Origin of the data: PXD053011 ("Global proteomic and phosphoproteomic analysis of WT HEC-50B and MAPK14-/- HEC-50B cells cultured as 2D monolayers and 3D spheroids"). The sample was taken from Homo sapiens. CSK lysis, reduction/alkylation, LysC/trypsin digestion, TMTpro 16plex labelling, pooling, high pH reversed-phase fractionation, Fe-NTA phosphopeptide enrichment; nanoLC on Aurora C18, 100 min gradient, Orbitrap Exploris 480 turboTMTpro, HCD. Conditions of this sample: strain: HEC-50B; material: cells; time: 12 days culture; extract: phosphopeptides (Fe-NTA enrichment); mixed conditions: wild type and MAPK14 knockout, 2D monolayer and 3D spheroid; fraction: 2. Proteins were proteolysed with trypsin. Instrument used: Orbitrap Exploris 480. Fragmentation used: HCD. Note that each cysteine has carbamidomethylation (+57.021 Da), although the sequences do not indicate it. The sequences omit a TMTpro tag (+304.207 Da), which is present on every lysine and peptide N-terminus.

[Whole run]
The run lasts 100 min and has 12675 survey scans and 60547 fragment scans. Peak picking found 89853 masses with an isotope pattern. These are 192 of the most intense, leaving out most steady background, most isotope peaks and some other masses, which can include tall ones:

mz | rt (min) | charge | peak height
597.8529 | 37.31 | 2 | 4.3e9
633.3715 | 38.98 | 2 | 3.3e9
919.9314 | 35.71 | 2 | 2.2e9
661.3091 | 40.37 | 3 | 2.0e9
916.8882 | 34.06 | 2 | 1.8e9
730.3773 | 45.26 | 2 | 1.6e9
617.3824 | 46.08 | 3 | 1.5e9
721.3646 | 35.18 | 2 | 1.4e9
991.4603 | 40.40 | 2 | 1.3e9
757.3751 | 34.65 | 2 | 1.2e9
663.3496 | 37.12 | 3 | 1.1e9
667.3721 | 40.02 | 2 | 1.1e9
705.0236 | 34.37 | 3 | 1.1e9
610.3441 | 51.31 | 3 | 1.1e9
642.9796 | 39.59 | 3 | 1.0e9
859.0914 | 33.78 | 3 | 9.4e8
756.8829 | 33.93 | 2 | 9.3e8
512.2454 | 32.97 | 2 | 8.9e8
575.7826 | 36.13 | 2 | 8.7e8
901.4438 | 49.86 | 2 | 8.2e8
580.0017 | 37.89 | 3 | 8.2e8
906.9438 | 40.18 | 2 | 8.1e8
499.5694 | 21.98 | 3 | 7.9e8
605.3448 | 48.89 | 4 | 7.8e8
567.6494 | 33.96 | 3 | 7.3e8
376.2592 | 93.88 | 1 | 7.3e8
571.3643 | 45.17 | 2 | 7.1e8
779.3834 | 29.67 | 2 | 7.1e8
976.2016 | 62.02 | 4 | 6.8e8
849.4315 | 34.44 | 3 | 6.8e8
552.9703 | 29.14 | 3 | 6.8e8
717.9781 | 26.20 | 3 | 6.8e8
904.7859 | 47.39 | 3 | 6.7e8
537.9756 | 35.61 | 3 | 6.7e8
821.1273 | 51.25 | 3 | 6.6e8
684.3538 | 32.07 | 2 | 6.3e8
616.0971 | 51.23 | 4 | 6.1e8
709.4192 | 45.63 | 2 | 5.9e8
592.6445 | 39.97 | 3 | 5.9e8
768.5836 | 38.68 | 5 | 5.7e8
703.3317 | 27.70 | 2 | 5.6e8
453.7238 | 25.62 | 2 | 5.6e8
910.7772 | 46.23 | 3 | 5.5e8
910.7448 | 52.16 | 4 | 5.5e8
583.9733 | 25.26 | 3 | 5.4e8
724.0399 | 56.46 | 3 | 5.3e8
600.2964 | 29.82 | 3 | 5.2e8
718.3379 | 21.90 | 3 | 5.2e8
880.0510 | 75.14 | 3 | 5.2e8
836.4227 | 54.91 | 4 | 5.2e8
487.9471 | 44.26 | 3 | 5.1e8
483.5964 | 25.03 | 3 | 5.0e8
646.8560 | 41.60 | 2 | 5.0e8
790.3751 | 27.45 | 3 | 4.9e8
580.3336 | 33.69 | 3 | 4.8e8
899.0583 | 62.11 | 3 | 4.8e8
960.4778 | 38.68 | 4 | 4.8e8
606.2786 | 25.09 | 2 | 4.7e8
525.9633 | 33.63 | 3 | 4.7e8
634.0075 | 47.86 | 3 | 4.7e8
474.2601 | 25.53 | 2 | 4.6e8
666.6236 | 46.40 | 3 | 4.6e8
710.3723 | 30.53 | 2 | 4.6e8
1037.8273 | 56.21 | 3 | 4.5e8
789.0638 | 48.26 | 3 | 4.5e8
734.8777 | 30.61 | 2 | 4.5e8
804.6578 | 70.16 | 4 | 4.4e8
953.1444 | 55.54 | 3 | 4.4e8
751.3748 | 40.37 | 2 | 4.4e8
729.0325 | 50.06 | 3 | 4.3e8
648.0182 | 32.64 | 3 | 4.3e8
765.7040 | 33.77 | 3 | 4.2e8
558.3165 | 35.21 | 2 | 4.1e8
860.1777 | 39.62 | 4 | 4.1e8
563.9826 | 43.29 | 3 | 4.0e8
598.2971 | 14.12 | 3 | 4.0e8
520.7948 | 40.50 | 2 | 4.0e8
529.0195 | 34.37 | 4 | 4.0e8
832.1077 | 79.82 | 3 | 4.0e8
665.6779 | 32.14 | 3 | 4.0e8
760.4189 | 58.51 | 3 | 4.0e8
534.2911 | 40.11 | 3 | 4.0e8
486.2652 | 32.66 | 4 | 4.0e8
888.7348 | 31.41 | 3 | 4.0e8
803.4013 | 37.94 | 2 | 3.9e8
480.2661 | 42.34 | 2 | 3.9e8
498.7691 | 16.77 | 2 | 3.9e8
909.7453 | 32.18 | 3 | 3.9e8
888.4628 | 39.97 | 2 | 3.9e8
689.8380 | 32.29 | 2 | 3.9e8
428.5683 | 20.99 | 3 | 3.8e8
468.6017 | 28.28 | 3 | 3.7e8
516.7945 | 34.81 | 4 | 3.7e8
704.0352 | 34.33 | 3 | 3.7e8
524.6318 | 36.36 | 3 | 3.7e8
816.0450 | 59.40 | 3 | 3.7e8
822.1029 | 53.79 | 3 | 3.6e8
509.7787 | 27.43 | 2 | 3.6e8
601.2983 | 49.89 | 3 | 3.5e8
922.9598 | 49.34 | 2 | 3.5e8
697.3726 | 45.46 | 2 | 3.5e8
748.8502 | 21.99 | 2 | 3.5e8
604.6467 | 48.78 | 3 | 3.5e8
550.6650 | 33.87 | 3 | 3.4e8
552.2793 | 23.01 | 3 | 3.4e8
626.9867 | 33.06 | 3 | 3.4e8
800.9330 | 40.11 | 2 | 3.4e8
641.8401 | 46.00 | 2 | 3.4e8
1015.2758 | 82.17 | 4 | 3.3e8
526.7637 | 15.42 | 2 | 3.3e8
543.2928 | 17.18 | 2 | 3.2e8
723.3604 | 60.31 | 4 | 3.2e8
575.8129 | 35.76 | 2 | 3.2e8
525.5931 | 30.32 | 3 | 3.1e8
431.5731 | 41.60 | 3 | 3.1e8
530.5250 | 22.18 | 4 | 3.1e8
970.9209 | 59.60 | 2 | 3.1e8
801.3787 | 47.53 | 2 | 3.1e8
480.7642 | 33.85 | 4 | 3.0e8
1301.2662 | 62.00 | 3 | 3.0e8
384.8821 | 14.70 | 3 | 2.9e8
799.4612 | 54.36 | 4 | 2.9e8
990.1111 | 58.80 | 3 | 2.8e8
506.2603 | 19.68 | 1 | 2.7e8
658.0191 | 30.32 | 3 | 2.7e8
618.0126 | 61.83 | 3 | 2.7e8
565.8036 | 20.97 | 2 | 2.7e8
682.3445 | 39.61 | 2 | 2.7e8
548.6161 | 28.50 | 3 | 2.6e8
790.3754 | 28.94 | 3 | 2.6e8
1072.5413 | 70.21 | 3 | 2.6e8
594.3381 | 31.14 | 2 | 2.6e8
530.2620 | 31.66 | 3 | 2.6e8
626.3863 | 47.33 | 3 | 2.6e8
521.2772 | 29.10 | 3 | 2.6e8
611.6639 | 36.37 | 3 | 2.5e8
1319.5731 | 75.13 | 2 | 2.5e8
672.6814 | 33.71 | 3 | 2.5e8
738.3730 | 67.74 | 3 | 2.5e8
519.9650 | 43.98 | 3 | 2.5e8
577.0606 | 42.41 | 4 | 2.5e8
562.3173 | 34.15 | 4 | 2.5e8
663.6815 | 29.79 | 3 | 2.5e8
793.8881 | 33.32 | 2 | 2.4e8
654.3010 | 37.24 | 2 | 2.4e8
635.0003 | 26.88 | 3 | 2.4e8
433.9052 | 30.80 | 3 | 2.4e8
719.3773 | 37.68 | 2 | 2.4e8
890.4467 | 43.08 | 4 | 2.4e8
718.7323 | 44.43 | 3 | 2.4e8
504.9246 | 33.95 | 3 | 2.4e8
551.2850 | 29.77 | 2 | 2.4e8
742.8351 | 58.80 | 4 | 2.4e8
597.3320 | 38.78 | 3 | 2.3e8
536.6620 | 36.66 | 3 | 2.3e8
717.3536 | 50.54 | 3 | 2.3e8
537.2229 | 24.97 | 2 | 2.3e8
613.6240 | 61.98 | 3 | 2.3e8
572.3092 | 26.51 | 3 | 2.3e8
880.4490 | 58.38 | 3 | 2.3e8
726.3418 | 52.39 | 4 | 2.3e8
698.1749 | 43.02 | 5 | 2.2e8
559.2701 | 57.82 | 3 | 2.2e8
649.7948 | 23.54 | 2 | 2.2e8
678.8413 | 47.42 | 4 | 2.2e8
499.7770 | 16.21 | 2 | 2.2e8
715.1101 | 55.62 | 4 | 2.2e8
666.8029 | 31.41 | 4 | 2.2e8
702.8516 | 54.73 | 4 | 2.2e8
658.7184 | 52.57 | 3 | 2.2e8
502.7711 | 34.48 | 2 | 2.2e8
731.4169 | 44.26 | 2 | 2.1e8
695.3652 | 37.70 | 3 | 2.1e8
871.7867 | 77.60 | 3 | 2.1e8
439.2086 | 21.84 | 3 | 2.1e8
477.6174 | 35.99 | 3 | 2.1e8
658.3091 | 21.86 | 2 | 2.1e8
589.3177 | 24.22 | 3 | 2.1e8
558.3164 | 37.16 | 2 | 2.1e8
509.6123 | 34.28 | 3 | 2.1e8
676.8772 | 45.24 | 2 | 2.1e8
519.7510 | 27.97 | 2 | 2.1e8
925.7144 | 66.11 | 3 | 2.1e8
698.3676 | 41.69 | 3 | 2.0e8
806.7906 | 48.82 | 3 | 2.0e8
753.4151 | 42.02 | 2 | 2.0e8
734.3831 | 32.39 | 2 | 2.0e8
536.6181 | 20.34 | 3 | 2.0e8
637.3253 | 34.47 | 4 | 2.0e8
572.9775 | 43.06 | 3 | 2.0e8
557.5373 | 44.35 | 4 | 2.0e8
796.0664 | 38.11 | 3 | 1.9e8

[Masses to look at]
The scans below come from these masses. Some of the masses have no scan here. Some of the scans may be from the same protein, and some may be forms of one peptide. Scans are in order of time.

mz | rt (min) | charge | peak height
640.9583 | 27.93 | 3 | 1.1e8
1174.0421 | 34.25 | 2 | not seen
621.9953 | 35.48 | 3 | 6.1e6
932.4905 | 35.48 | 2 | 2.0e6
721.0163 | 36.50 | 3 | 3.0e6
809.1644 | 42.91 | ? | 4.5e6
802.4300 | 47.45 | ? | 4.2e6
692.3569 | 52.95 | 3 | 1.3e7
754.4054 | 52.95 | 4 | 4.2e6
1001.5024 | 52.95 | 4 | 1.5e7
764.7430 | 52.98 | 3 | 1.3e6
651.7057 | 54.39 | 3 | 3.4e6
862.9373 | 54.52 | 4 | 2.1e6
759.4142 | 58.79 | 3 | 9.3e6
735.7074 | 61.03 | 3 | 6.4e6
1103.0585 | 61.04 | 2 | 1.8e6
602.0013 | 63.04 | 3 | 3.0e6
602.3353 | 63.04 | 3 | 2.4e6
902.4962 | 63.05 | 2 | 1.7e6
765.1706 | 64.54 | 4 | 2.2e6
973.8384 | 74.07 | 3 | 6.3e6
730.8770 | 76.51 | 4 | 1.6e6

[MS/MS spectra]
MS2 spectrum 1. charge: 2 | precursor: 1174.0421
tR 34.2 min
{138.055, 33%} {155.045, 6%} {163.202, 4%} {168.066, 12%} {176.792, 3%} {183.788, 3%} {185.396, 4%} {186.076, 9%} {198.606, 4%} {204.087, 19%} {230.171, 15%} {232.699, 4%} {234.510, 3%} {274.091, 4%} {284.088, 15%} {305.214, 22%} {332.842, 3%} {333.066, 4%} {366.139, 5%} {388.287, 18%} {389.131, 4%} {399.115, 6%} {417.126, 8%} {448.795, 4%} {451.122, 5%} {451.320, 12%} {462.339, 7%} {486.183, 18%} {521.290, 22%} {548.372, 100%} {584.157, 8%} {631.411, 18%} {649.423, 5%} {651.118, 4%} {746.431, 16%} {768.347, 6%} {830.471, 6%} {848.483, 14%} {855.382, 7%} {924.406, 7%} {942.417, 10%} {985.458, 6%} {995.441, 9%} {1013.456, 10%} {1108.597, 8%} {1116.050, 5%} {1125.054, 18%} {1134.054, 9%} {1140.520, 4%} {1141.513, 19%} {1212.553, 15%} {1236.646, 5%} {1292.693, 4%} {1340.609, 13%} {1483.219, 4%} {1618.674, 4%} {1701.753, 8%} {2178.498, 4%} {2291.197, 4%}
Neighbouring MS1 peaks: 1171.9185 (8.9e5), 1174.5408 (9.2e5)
Proposed peptide: TDSCSSAQAQYDT(+79.97)PK (prob. 99%)
From: Discoidin, CUB and LCCL domain-containing protein 2 (DCBLD2, Q96PD2)
Peak annotations:
305.214,intact tag
451.320,y1
521.290,b2
548.372,y2
631.411,y3-H3PO4
746.431,y4-H3PO4
768.347,b4
855.382,b5
924.406,b6-H2O
942.417,b6
985.458,a7
995.441,b7-H2O
1013.456,b7
1108.597,y7-H3PO4
1125.054,precursor-H3PO4++
1141.513,b8
1212.553,b9
1236.646,y8-H3PO4
1340.609,b10
1618.674,b12
1701.753,b13-H3PO4

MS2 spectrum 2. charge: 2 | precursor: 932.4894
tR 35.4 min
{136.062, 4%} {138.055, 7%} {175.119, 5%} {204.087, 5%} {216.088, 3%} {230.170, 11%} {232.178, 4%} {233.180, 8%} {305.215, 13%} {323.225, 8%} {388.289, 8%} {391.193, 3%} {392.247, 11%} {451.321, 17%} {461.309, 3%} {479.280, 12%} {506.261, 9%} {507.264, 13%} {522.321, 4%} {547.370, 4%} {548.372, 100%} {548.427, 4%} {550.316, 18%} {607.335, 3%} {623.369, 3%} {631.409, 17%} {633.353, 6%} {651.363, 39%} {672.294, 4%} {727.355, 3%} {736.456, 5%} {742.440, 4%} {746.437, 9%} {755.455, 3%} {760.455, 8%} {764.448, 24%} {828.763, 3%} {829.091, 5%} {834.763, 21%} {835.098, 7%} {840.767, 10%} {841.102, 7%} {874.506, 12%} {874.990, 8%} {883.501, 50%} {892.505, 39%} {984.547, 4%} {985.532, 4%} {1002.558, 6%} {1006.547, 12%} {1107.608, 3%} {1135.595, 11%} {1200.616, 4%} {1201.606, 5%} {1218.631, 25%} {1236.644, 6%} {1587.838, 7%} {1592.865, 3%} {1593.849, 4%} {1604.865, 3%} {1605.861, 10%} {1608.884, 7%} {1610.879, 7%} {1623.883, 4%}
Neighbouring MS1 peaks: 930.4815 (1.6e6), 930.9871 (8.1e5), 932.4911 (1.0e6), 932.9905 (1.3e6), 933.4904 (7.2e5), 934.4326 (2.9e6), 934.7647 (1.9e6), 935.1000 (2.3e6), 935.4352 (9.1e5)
Proposed peptide: SSATIQNET(+79.97)PK (prob. 99%)
From: Protein FAM76B (FAM76B, Q5HYJ3)
Peak annotations:
305.215,intact tag
392.247,b1
451.321,y1
479.280,b2
522.321,a3
548.372,y2
550.316,b3
623.369,a4
631.409,y3-H3PO4
633.353,b4-H2O
651.363,b4
736.456,a5
746.437,b5-H2O
760.455,y4-H3PO4
764.448,b5
883.501,precursor-H3PO4++
892.505,b6
1002.558,y6-H3PO4
1006.547,b7
1135.595,b8
1218.631,b9-H3PO4

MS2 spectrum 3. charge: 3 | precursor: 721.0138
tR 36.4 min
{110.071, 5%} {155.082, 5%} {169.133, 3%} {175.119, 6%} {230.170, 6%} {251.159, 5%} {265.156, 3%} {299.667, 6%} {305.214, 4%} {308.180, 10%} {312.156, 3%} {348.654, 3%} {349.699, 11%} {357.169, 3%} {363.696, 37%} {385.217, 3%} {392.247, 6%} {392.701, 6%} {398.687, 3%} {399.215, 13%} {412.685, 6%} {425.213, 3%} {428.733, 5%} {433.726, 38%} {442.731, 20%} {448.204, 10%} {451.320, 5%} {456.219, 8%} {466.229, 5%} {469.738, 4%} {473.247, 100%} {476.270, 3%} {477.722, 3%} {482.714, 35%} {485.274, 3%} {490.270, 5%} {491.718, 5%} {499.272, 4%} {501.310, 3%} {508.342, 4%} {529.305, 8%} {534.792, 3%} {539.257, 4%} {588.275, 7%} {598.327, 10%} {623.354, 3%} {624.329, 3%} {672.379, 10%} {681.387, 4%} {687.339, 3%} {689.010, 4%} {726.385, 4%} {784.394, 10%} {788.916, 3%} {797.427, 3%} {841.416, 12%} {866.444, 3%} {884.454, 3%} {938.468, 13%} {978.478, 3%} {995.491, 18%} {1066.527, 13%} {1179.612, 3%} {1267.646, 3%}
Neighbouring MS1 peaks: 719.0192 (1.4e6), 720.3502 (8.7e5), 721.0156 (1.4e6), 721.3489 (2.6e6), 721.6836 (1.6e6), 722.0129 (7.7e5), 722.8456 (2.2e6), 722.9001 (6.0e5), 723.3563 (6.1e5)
Proposed peptide: SHS(+79.97)QASLAGPGPVDPSNR (prob. 99%)
From: Cingulin (CGN, Q9P2M7)
Peak annotations:
110.071,imm H
155.082,internal GP
175.119,y1
265.156,b2++
299.667,b3-H3PO4++
305.214,intact tag
312.156,internal PVD
348.654,b3++
363.696,b4-H3PO4++
392.247,b1
392.701,y7++
399.215,b5-H3PO4++
412.685,b4++
442.731,b6-H3PO4++
448.204,b5++
456.219,y4-NH3
466.229,internal PGPVD
469.738,y9++
473.247,y4
482.714,b6-H2O++
491.718,b6++
499.272,b7-H3PO4++
501.310,a2
529.305,b2
534.792,b8-H3PO4++
539.257,b7-H2O++
588.275,y5
598.327,b3-H3PO4
687.339,y6
726.385,b4-H3PO4
784.394,y7
797.427,b5-H3PO4
841.416,y8
884.454,b6-H3PO4
938.468,y9
995.491,y10
1066.527,y11
1179.612,y12

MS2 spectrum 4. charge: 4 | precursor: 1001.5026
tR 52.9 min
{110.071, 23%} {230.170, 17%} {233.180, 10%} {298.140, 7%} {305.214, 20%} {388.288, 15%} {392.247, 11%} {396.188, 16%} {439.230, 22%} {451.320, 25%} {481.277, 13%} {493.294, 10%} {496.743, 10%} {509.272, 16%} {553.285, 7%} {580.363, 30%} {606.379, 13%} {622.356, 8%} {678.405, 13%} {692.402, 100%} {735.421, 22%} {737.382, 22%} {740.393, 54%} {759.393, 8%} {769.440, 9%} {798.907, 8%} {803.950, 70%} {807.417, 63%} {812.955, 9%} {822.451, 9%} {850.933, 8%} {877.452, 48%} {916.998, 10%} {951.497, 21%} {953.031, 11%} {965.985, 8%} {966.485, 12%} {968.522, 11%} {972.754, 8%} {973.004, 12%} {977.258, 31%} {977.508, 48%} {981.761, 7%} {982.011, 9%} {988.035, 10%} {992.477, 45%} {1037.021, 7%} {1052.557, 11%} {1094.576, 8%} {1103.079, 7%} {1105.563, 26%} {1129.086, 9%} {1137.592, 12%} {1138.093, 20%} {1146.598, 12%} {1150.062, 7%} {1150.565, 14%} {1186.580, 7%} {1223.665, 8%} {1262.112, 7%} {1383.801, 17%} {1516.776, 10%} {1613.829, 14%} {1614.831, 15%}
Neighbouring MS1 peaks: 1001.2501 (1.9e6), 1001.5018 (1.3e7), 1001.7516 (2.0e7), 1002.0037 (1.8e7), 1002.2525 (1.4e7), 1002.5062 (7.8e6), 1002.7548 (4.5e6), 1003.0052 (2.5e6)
Proposed peptide: STLESEKPGS(+79.97)PEAAETSPPSNIIDHCEK (prob. 99%)
From: Remodeling and spacing factor 1 (RSF1, Q96T23)
Peak annotations:
110.071,imm H
298.140,internal PEA
305.214,intact tag
392.247,b1
396.188,internal PPSN
439.230,y4++
451.320,y1
493.294,b2
496.743,y5++
509.272,internal PPSNI
553.285,y6++
580.363,y2
606.379,b3
622.356,internal PPSNII
692.402,b7++
735.421,b4
740.393,y3
769.440,b9++
798.907,y11-NH3++
803.950,b10-H3PO4++
807.417,y11++
822.451,b5
850.933,y12++
877.452,y4
916.998,b12-H3PO4++
951.497,b6
965.985,b12++
966.485,b12++ iso1
988.035,b14-H3PO4++
992.477,y5
1037.021,b14++
1052.557,b15-H3PO4++
1103.079,b16-H3PO4++
1105.563,y6
1146.598,b17-H3PO4++
1150.062,y18++
1150.565,y18++ iso1
1186.580,b17-H2O++
1383.801,b7
1516.776,y10
1613.829,y11
1614.831,y11 iso1

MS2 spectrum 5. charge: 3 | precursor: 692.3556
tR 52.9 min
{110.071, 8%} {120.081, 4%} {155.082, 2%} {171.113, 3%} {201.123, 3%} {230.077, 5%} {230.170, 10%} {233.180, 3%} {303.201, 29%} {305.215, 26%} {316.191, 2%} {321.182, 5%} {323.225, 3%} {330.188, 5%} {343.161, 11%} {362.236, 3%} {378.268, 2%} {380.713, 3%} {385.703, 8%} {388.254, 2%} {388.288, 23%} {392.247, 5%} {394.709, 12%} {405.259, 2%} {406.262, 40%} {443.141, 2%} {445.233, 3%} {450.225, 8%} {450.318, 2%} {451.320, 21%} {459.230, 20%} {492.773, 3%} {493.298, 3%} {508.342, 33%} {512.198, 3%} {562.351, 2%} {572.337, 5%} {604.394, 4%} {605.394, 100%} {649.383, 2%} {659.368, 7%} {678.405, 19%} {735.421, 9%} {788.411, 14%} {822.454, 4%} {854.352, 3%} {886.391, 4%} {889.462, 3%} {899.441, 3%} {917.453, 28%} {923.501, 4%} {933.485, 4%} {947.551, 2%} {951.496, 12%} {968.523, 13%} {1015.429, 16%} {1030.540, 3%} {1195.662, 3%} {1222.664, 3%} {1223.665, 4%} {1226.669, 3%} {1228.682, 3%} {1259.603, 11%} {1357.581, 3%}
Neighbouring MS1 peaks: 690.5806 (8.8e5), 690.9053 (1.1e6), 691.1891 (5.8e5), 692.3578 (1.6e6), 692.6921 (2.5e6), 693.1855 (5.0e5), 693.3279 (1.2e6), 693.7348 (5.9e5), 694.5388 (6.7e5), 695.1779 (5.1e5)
Proposed peptide: TPS(+79.97)SEELGGDIPGK (prob. 70%); TPSS(+79.97)EELGGDIPGK (prob. 25%)
From: 1-phosphatidylinositol 4,5-bisphosphate phosphodiesterase beta-1 (PLCB1, Q9NQ66)
Peak annotations (first sequence):
155.082,internal PG
171.113,internal LG
230.077,internal GGD
303.201,y3++
305.215,intact tag
343.161,internal LGGD
378.268,a1
406.262,b1
451.320,y1
508.342,y2
572.337,b3-H3PO4
605.394,y3
659.368,b4-H3PO4
788.411,b5-H3PO4
886.391,b5
917.453,b6-H3PO4
947.551,y7
1015.429,b6
1030.540,b7-H3PO4
1259.603,b10-H3PO4
1357.581,b10

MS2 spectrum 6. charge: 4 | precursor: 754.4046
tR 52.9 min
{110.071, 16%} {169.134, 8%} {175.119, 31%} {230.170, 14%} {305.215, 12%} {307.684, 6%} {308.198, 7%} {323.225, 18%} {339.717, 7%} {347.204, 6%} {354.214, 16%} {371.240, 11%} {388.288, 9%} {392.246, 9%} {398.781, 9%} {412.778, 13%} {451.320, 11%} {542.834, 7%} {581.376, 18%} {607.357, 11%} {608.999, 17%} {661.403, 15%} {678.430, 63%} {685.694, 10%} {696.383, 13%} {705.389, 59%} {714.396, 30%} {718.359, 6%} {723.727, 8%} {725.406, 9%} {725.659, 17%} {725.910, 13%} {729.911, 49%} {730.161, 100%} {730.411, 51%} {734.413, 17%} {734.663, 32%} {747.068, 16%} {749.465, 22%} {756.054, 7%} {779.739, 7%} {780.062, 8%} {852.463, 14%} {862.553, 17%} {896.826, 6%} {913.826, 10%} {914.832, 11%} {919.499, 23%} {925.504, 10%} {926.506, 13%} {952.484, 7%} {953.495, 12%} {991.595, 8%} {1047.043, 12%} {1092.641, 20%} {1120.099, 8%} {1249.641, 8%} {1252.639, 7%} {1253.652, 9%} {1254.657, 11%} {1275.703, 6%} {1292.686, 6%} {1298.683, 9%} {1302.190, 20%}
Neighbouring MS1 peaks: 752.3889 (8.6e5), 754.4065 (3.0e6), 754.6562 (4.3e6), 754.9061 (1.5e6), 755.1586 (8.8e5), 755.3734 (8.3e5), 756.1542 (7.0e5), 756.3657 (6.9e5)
Proposed peptide: SKPYEGSQRNS(+79.97)TELAPPLPVR (prob. 65%); SKPYEGS(+79.97)QRNSTELAPPLPVR (prob. 30%)
From: Dedicator of cytokinesis protein 5 (DOCK5, Q9H7D0)
Peak annotations (first sequence):
175.119,y1
305.215,intact tag
308.198,internal PPL
339.717,y6++
354.214,y3-NH3
371.240,y3
392.246,b1
412.778,b2++
542.834,b4++
581.376,y5
607.357,b5++
661.403,y6-NH3
678.430,y6
718.359,b13+++
729.911,precursor-H3PO4++++
730.161,precursor-H3PO4++++ iso1
730.411,precursor-H3PO4++++ iso2
734.413,b8-H2O++
749.465,y7
756.054,b14+++
852.463,y16-H3PO4++
862.553,y8
991.595,y9
1047.043,y19-H3PO4++
1092.641,y10
1120.099,b15-H3PO4++
1275.703,y12-H3PO4

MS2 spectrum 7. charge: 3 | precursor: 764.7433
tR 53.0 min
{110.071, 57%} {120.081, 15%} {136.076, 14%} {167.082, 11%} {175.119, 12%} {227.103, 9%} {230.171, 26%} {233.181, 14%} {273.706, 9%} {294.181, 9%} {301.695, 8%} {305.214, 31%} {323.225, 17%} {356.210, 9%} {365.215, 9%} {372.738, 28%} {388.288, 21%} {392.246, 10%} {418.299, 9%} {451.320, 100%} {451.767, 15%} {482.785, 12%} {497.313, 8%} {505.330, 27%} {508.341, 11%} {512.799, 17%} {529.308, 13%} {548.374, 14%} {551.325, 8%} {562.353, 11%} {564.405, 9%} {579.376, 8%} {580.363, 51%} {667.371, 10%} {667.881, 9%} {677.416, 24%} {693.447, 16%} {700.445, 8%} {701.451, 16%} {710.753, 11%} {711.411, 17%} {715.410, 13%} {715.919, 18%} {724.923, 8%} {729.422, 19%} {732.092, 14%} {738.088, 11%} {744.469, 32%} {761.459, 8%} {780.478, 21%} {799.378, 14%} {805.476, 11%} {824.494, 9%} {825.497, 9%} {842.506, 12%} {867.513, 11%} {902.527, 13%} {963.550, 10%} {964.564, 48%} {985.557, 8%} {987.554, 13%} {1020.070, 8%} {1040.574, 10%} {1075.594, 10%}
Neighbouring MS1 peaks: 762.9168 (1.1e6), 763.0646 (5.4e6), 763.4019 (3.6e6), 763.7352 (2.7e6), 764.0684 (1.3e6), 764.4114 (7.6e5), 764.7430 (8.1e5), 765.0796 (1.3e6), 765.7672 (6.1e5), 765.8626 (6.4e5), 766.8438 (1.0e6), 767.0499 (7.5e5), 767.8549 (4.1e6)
Proposed peptide: RITS(+79.97)PLM(+15.99)EPSSIEK (prob. 95%)
From: Proteasome subunit alpha type-5 (PSMA5, P28066)
Peak annotations:
305.214,intact tag
372.738,b4-H3PO4++
451.320,y1
482.785,y6++
551.325,b7-H3PO4++
562.353,y2-H2O
580.363,y2
693.447,y3
732.092,precursor-H3PO4+++
744.469,b4-H3PO4
780.478,y4
867.513,y5
964.564,y6
1075.594,y7-H2O

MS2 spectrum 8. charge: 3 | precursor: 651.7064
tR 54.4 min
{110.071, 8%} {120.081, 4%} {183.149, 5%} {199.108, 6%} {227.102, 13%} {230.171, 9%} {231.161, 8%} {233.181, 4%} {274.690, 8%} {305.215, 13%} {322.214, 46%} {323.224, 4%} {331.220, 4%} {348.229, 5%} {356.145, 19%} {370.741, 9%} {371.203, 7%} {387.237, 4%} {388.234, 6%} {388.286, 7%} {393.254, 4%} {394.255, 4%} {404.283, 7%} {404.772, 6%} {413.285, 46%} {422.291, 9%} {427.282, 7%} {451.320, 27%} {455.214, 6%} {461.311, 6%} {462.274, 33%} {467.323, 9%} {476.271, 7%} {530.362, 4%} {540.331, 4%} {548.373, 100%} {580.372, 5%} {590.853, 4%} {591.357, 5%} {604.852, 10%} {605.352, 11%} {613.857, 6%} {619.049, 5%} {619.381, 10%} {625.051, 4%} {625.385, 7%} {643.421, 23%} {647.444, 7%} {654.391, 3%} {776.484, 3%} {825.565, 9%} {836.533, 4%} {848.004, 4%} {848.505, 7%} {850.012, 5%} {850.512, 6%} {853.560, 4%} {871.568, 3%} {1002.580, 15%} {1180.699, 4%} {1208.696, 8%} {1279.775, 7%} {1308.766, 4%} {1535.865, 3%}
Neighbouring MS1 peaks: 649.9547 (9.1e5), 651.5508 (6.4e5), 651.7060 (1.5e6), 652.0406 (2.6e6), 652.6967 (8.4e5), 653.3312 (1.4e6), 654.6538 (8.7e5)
Proposed peptide: RLS(+79.97)PIPEEVPK (prob. 99%)
From: Remodeling and spacing factor 1 (RSF1, Q96T23)
Peak annotations:
199.108,internal PE-CO
227.102,internal PE
231.161,b1++
274.690,y2++
305.215,intact tag
322.214,b3-H3PO4++
356.145,internal PEE
370.741,b4-H3PO4++
371.203,b3++
427.282,b5-H3PO4++
451.320,y1
455.214,internal PEEV
461.311,b1
476.271,b5++
530.362,y2-H2O
540.331,b7-H3PO4++
548.373,y2
604.852,b8-H3PO4++
605.352,b8-H3PO4++ iso1
619.049,precursor-H3PO4+++
619.381,precursor-H3PO4+++ iso1
643.421,b3-H3PO4
647.444,y3
654.391,b9-H3PO4++
776.484,y4
853.560,b5-H3PO4
1002.580,y6
1208.696,b8-H3PO4

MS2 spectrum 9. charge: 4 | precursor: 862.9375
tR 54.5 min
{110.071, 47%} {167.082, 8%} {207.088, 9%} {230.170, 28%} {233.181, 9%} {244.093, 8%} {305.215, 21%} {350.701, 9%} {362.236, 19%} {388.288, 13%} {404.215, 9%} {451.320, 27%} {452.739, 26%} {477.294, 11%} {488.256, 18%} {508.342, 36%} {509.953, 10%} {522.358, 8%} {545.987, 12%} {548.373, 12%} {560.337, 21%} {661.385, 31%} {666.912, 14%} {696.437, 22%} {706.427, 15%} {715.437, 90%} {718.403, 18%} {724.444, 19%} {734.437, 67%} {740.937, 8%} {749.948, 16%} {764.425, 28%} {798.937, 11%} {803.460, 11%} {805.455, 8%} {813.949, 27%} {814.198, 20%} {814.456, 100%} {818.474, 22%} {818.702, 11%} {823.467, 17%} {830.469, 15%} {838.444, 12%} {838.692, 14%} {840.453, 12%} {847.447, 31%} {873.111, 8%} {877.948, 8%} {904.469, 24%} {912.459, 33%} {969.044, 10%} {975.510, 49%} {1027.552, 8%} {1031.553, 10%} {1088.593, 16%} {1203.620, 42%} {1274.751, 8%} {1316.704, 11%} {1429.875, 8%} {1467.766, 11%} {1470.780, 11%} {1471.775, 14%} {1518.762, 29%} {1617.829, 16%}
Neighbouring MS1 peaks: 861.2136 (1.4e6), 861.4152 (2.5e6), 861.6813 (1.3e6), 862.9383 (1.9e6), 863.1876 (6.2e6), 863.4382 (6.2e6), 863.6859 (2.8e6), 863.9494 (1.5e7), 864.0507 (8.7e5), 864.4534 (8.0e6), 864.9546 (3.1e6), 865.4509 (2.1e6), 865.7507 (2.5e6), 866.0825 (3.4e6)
Proposed peptide: GPTTGEGALDLSDVHS(+79.97)PPKS(+79.97)PEGK (prob. 99%)
From: Centrosomal protein 43 (CEP43, O95684)
Peak annotations:
110.071,imm H
244.093,internal GEG
305.215,intact tag
362.236,b1
451.320,y1
508.342,y2
509.953,y8+++
560.337,b3
661.385,b4
666.912,y7-H3PO4++
715.437,y8-H3PO4++
718.403,b5
734.437,y4
764.425,y8++
798.937,y9-H3PO4++
803.460,y5-H3PO4
838.444,precursor-H3PO4++++
838.692,precursor-H3PO4++++ iso1
847.447,b6
877.948,b15++
904.469,b7
912.459,b16-H3PO4++
975.510,b8
1088.593,b9
1203.620,b10
1316.704,b11
1429.875,y8-H3PO4
1518.762,b13
1617.829,b14

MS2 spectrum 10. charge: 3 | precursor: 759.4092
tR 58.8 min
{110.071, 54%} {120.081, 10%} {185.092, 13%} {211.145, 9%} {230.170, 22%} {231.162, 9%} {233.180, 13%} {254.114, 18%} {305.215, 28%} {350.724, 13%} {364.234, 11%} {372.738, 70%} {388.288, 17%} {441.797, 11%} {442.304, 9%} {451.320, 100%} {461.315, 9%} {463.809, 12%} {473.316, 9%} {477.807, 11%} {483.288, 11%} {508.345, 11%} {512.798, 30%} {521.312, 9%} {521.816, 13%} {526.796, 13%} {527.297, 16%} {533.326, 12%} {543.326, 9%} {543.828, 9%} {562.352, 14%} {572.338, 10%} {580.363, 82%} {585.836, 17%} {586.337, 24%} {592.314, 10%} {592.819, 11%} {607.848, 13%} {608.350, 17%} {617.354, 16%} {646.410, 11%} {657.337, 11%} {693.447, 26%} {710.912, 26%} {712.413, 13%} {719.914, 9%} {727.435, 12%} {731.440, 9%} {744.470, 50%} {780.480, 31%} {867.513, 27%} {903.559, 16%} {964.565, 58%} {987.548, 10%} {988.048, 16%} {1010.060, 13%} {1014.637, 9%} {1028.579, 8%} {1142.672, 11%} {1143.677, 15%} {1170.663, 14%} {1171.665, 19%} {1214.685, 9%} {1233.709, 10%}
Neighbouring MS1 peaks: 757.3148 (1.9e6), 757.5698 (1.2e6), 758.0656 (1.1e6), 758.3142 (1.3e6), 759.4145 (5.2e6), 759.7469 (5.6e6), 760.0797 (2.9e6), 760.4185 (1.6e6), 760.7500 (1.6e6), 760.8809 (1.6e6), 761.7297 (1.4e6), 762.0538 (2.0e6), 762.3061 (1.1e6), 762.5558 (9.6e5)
Against scan 7, this peptide measures about 16.00 Da lighter. The peaks in common include scan 7's y1, y2, y3, y4, y5 and y6.
Proposed peptide: RITS(+79.97)PLMEPSSIEK (prob. 95%)
From: Proteasome subunit alpha type-5 (PSMA5, P28066)
Peak annotations:
185.092,internal PS
211.145,internal PL
231.162,b1++
305.215,intact tag
372.738,b4-H3PO4++
451.320,y1
461.315,b1
477.807,b6-H3PO4++
526.796,b6++
527.297,b6++ iso1
543.326,b7-H3PO4++
543.828,b7-H3PO4++ iso1
562.352,y2-H2O
580.363,y2
592.314,b7++
592.819,b7++ iso1
607.848,b8-H3PO4++
608.350,b8-H3PO4++ iso1
693.447,y3
744.470,b4-H3PO4
780.480,y4
867.513,y5
964.565,y6
1214.685,b8-H3PO4

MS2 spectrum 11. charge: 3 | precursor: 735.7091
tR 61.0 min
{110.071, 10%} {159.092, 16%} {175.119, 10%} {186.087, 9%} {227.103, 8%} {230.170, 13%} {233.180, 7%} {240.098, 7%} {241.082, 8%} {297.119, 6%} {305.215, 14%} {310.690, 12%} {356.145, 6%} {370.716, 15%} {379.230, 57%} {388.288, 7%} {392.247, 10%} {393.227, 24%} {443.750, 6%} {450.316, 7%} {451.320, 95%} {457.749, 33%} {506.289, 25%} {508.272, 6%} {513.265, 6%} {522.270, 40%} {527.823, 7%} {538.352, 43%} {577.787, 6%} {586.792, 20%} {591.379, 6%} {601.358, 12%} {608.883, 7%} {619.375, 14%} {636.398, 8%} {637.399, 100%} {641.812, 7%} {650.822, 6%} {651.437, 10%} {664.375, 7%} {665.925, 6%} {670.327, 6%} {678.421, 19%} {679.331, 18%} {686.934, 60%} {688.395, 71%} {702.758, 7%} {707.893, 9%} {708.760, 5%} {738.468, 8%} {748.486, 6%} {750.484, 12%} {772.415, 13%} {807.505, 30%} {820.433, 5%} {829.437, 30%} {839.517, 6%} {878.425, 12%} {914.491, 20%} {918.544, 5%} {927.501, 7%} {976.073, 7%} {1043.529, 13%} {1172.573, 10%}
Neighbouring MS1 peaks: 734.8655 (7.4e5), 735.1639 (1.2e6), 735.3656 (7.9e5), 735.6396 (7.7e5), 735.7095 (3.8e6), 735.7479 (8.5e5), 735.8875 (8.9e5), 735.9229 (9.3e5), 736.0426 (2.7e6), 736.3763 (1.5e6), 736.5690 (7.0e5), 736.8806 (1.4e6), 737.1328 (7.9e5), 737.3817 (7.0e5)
Proposed peptide: SNLS(+79.97)PEEEQGLWK (prob. 99%)
From: Protein FAM76B (FAM76B, Q5HYJ3)
Peak annotations:
159.092,imm W
186.087,internal QG
227.103,internal PE
305.215,intact tag
310.690,y2-NH3++
356.145,internal PEE
392.247,b1
451.320,y1
506.289,b2
591.379,a3
601.358,b3-H2O
619.375,b3
637.399,y2
688.395,b4-H3PO4
750.484,y3
807.505,y4
914.491,b6-H3PO4
918.544,y5-NH3
1043.529,b7-H3PO4
1172.573,b8-H3PO4

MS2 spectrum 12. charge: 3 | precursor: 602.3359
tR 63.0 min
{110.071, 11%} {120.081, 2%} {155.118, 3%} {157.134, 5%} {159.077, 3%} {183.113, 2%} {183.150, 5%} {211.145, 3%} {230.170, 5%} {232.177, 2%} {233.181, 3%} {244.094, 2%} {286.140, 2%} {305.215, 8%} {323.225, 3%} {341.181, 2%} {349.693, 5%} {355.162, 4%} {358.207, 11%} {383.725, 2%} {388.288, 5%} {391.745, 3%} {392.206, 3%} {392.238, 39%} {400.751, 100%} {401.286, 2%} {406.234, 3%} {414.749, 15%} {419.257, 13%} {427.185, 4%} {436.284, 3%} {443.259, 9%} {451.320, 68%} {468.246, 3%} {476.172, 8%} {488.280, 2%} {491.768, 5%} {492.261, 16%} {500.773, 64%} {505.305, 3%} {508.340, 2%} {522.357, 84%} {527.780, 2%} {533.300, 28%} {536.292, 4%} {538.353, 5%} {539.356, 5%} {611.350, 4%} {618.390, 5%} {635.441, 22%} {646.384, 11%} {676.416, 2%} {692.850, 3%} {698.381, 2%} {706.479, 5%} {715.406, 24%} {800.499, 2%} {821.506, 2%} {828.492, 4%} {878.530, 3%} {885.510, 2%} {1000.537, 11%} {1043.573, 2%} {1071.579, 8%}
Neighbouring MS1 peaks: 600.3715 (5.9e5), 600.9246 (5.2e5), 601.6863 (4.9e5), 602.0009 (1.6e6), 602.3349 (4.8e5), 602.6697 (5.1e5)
Proposed peptide: NNLS(+79.97)LGDALAK selected as M+1 (prob. 99%)
From: Patatin-like phospholipase domain-containing protein 2 (PNPLA2, Q96AD5)
Peak annotations:
244.094,internal GDA
286.140,internal LGD
305.215,intact tag
419.257,b1
451.320,y1
505.305,a2
522.357,y2
533.300,b2
618.390,a3
635.441,y3
646.384,b3
706.479,y4
715.406,b4-H3PO4
821.506,y5
828.492,b5-H3PO4
878.530,y6
885.510,b6-H3PO4
1000.537,b7-H3PO4
1071.579,b8-H3PO4

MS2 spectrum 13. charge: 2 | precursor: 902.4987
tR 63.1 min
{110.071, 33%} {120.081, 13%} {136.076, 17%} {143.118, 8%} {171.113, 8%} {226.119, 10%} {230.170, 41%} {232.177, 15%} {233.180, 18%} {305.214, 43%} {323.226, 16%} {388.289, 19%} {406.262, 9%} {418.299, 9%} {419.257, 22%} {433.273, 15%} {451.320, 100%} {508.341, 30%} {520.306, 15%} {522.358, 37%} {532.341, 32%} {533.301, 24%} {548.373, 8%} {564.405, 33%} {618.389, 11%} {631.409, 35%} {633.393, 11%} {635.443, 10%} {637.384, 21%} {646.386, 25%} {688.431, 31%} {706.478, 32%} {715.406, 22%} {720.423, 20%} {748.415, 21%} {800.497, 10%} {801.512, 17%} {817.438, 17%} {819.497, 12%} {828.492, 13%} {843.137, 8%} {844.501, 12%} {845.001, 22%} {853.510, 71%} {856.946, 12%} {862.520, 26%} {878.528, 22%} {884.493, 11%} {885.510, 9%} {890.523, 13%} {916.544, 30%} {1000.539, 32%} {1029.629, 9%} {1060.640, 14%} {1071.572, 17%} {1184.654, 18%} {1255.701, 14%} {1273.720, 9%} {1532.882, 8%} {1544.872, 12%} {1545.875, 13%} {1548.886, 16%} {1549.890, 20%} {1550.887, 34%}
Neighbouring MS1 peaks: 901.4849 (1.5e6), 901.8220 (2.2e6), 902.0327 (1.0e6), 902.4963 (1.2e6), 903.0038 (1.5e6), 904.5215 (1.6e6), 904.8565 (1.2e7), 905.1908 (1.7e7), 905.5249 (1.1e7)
Proposed peptide: NNLS(+79.97)LGDALAK (prob. 99%)
From: Patatin-like phospholipase domain-containing protein 2 (PNPLA2, Q96AD5)
Peak annotations:
305.214,intact tag
419.257,b1
451.320,y1
522.358,y2
533.301,b2
618.389,a3
635.443,y3
646.386,b3
706.478,y4
715.406,b4-H3PO4
828.492,b5-H3PO4
853.510,precursor-H3PO4++
878.528,y6
885.510,b6-H3PO4
1000.539,b7-H3PO4
1060.640,y8-H3PO4
1071.572,b8-H3PO4
1184.654,b9-H3PO4
1255.701,b10-H3PO4

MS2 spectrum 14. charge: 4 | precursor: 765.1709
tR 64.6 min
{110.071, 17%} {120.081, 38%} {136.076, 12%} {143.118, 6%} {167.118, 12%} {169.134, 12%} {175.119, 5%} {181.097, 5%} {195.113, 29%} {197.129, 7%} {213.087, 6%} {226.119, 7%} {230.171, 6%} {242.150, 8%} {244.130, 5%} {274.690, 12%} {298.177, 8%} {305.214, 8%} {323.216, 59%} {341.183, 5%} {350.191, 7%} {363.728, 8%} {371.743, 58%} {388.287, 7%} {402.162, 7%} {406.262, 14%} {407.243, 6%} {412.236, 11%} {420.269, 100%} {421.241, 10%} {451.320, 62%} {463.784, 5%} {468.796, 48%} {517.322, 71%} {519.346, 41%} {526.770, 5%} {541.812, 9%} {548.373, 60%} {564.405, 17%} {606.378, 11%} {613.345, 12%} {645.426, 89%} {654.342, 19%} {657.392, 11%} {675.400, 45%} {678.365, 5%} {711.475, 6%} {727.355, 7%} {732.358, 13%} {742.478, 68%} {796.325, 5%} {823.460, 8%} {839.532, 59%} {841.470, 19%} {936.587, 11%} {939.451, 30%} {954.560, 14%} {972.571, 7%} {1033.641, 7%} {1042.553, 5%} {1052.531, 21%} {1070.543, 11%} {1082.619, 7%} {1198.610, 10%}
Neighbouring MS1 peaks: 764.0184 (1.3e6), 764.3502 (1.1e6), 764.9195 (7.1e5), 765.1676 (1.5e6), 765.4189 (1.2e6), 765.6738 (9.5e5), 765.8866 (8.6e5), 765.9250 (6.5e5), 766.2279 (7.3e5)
Proposed peptide: TLSS(+79.97)PSLQTDGIAATPVPPPPPPK selected as M+1 (prob. 98%)
From: Dedicator of cytokinesis protein 5 (DOCK5, Q9H7D0)
Peak annotations:
167.118,internal PP-CO
169.134,internal PV-CO
195.113,internal PP
197.129,internal PV
226.119,internal AAT-H2O
242.150,internal LQ
244.130,internal AAT
274.690,y2++
298.177,internal PSL
305.214,intact tag
323.216,y3++
341.183,internal AATP
371.743,y4++
402.162,internal QTDG
406.262,b1
420.269,y5++
451.320,y1
468.796,y6++
517.322,y7++
519.346,b2
548.373,y2
606.378,b3
645.426,y3
657.392,y10-NH3++
675.400,b4-H3PO4
742.478,y4
839.532,y5
936.587,y6
939.451,b6-H2O
972.571,b7-H3PO4
1033.641,y7
1042.553,a7
1052.531,b7-H2O
1070.543,b7
1198.610,b8

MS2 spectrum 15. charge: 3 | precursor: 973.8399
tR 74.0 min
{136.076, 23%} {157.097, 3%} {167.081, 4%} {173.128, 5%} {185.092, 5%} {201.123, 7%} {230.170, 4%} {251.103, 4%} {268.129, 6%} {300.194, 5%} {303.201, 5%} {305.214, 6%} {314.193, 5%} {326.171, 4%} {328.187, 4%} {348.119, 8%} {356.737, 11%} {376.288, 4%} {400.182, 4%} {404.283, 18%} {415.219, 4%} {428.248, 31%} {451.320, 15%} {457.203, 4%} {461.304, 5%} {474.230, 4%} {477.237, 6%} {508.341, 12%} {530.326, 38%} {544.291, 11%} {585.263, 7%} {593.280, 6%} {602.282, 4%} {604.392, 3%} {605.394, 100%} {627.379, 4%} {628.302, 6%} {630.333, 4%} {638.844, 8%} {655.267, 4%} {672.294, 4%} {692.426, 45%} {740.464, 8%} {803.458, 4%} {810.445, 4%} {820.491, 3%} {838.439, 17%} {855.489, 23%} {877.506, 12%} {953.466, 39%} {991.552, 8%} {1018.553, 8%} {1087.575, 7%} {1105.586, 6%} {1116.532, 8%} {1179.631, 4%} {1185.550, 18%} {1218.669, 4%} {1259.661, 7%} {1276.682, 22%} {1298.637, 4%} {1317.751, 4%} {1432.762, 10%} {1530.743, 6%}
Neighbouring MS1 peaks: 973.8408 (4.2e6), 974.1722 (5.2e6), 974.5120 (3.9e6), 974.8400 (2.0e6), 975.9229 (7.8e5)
Proposed peptide: VGS(+79.97)PLDYSLVDLPSTNGQSPGK (prob. 99%)
From: Remodeling and spacing factor 1 (RSF1, Q96T23)
Peak annotations:
136.076,imm Y
157.097,internal PS-CO
167.081,internal PS-H2O
173.128,internal SL-CO
185.092,internal PS
201.123,internal SL
251.103,internal YS
300.194,internal SLV
303.201,y3++
305.214,intact tag
326.171,internal PLD
328.187,internal LVD
376.288,a1
400.182,internal PSTN
404.283,b1
415.219,internal SLVD
451.320,y1
457.203,internal PSTNG
461.304,b2
508.341,y2
530.326,b3-H3PO4
585.263,internal PSTNGQ
605.394,y3
627.379,b4-H3PO4
628.302,b3
630.333,y10-NH3++
638.844,y10++
692.426,y4
740.464,b5-H3PO4
803.458,y5-NH3
810.445,a5
820.491,y5
838.439,b5
855.489,b6-H3PO4
877.506,y6
953.466,b6
991.552,y7
1018.553,b7-H3PO4
1105.586,b8-H3PO4
1116.532,b7
1179.631,y9
1185.550,b8-H2O
1218.669,b9-H3PO4
1259.661,y10-NH3
1276.682,y10
1298.637,b9-H2O
1432.762,b11-H3PO4
1530.743,b11

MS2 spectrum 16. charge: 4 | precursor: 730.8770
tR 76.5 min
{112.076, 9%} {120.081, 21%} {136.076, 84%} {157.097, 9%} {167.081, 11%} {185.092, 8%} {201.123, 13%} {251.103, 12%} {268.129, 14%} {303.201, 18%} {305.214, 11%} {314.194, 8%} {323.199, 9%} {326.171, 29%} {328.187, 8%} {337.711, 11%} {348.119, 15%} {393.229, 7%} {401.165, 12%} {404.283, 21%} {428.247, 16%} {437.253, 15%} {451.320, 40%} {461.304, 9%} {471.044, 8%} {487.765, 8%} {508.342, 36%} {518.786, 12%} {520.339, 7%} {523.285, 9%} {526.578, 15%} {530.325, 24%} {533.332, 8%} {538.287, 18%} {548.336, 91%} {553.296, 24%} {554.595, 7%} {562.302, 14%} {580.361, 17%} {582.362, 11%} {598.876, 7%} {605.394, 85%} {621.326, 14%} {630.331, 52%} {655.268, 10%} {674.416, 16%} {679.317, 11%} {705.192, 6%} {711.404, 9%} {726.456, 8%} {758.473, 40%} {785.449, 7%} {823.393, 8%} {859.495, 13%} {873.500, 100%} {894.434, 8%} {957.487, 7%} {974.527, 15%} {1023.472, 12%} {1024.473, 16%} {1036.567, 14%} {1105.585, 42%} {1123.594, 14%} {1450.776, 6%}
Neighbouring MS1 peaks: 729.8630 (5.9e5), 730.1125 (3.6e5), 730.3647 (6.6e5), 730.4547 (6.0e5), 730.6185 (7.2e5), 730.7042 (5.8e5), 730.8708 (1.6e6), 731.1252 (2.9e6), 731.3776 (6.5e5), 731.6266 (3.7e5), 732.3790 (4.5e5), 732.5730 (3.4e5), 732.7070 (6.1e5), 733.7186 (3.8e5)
Relative to scan 15, the neutral mass is about 0.98 Da heavier. Recurring here: scan 15's b1, b2, y1, y2, y3 and y3++.
Proposed peptide: VGSPLDYSLVDLPSTN(+0.98)GQS(+79.97)PGK (prob. 90%)
From: Remodeling and spacing factor 1 (RSF1, Q96T23)
Peak annotations:
136.076,imm Y
157.097,internal SP-CO
167.081,internal SP-H2O
185.092,internal SP
201.123,internal SL
251.103,internal YS
303.201,y3++
305.214,intact tag
326.171,internal PLD
328.187,internal LVD
337.711,y4-H3PO4++
401.165,internal PSTN(+0.98)
404.283,b1
451.320,y1
461.304,b2
487.765,y7-H3PO4++
508.342,y2
520.339,a3
530.325,b3-H2O
538.287,y8-H3PO4++
548.336,b3
605.394,y3
630.331,y10-H3PO4++
674.416,y4-H3PO4
679.317,y10++
758.473,b5
859.495,y6-H3PO4
873.500,b6
974.527,y7-H3PO4
1036.567,b7
1105.585,b8-H2O
1123.594,b8
1450.776,b11

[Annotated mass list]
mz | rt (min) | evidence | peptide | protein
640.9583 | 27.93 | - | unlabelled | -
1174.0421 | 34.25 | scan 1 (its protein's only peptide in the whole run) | TDSCSSAQAQYDT(+79.97)PK | DCBLD2 (rests on one peptide)
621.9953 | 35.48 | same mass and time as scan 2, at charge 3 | SSATIQNET(+79.97)PK | FAM76B
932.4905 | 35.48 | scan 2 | SSATIQNET(+79.97)PK | FAM76B
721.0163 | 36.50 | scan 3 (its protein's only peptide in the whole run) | SHS(+79.97)QASLAGPGPVDPSNR | CGN (rests on one peptide)
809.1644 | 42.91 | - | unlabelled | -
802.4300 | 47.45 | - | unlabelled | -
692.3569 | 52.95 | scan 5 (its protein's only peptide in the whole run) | TPS(+79.97)SEELGGDIPGK (site uncertain) | PLCB1 (rests on one peptide)
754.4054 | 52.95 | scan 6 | SKPYEGSQRNS(+79.97)TELAPPLPVR (site uncertain) | DOCK5
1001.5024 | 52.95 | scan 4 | STLESEKPGS(+79.97)PEAAETSPPSNIIDHCEK | RSF1
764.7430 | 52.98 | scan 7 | RITS(+79.97)PLM(+15.99)EPSSIEK | PSMA5
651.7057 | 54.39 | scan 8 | RLS(+79.97)PIPEEVPK | RSF1
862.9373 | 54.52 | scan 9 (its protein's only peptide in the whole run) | GPTTGEGALDLSDVHS(+79.97)PPKS(+79.97)PEGK | CEP43 (rests on one peptide)
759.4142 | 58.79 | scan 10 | RITS(+79.97)PLMEPSSIEK | PSMA5
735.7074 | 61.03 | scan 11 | SNLS(+79.97)PEEEQGLWK | FAM76B
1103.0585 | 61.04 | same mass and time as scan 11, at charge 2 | SNLS(+79.97)PEEEQGLWK | FAM76B
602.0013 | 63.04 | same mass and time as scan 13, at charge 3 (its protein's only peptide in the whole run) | NNLS(+79.97)LGDALAK | PNPLA2 (rests on one peptide)
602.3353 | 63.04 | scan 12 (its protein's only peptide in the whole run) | NNLS(+79.97)LGDALAK selected as M+1 | PNPLA2 (rests on one peptide)
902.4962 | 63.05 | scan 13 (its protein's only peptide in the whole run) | NNLS(+79.97)LGDALAK | PNPLA2 (rests on one peptide)
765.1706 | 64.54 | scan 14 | TLSS(+79.97)PSLQTDGIAATPVPPPPPPK selected as M+1 | DOCK5
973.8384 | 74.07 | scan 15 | VGS(+79.97)PLDYSLVDLPSTNGQSPGK | RSF1
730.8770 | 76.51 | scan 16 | VGSPLDYSLVDLPSTN(+0.98)GQS(+79.97)PGK | RSF1

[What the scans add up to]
- Scans 2 and 11: 2 peptides of Protein FAM76B (FAM76B, Q5HYJ3). These scans cover residues 190-202 and 207-217 of its 339 residues.
- Scans 4, 8, 15 and 16: 3 peptides of Remodeling and spacing factor 1 (RSF1, Q96T23). These scans cover residues 602-640 and 1357-1378 of its 1441 residues.
- Scans 6 and 14: 2 peptides of Dedicator of cytokinesis protein 5 (DOCK5, Q9H7D0). These scans cover residues 1800-1844 of its 1870 residues.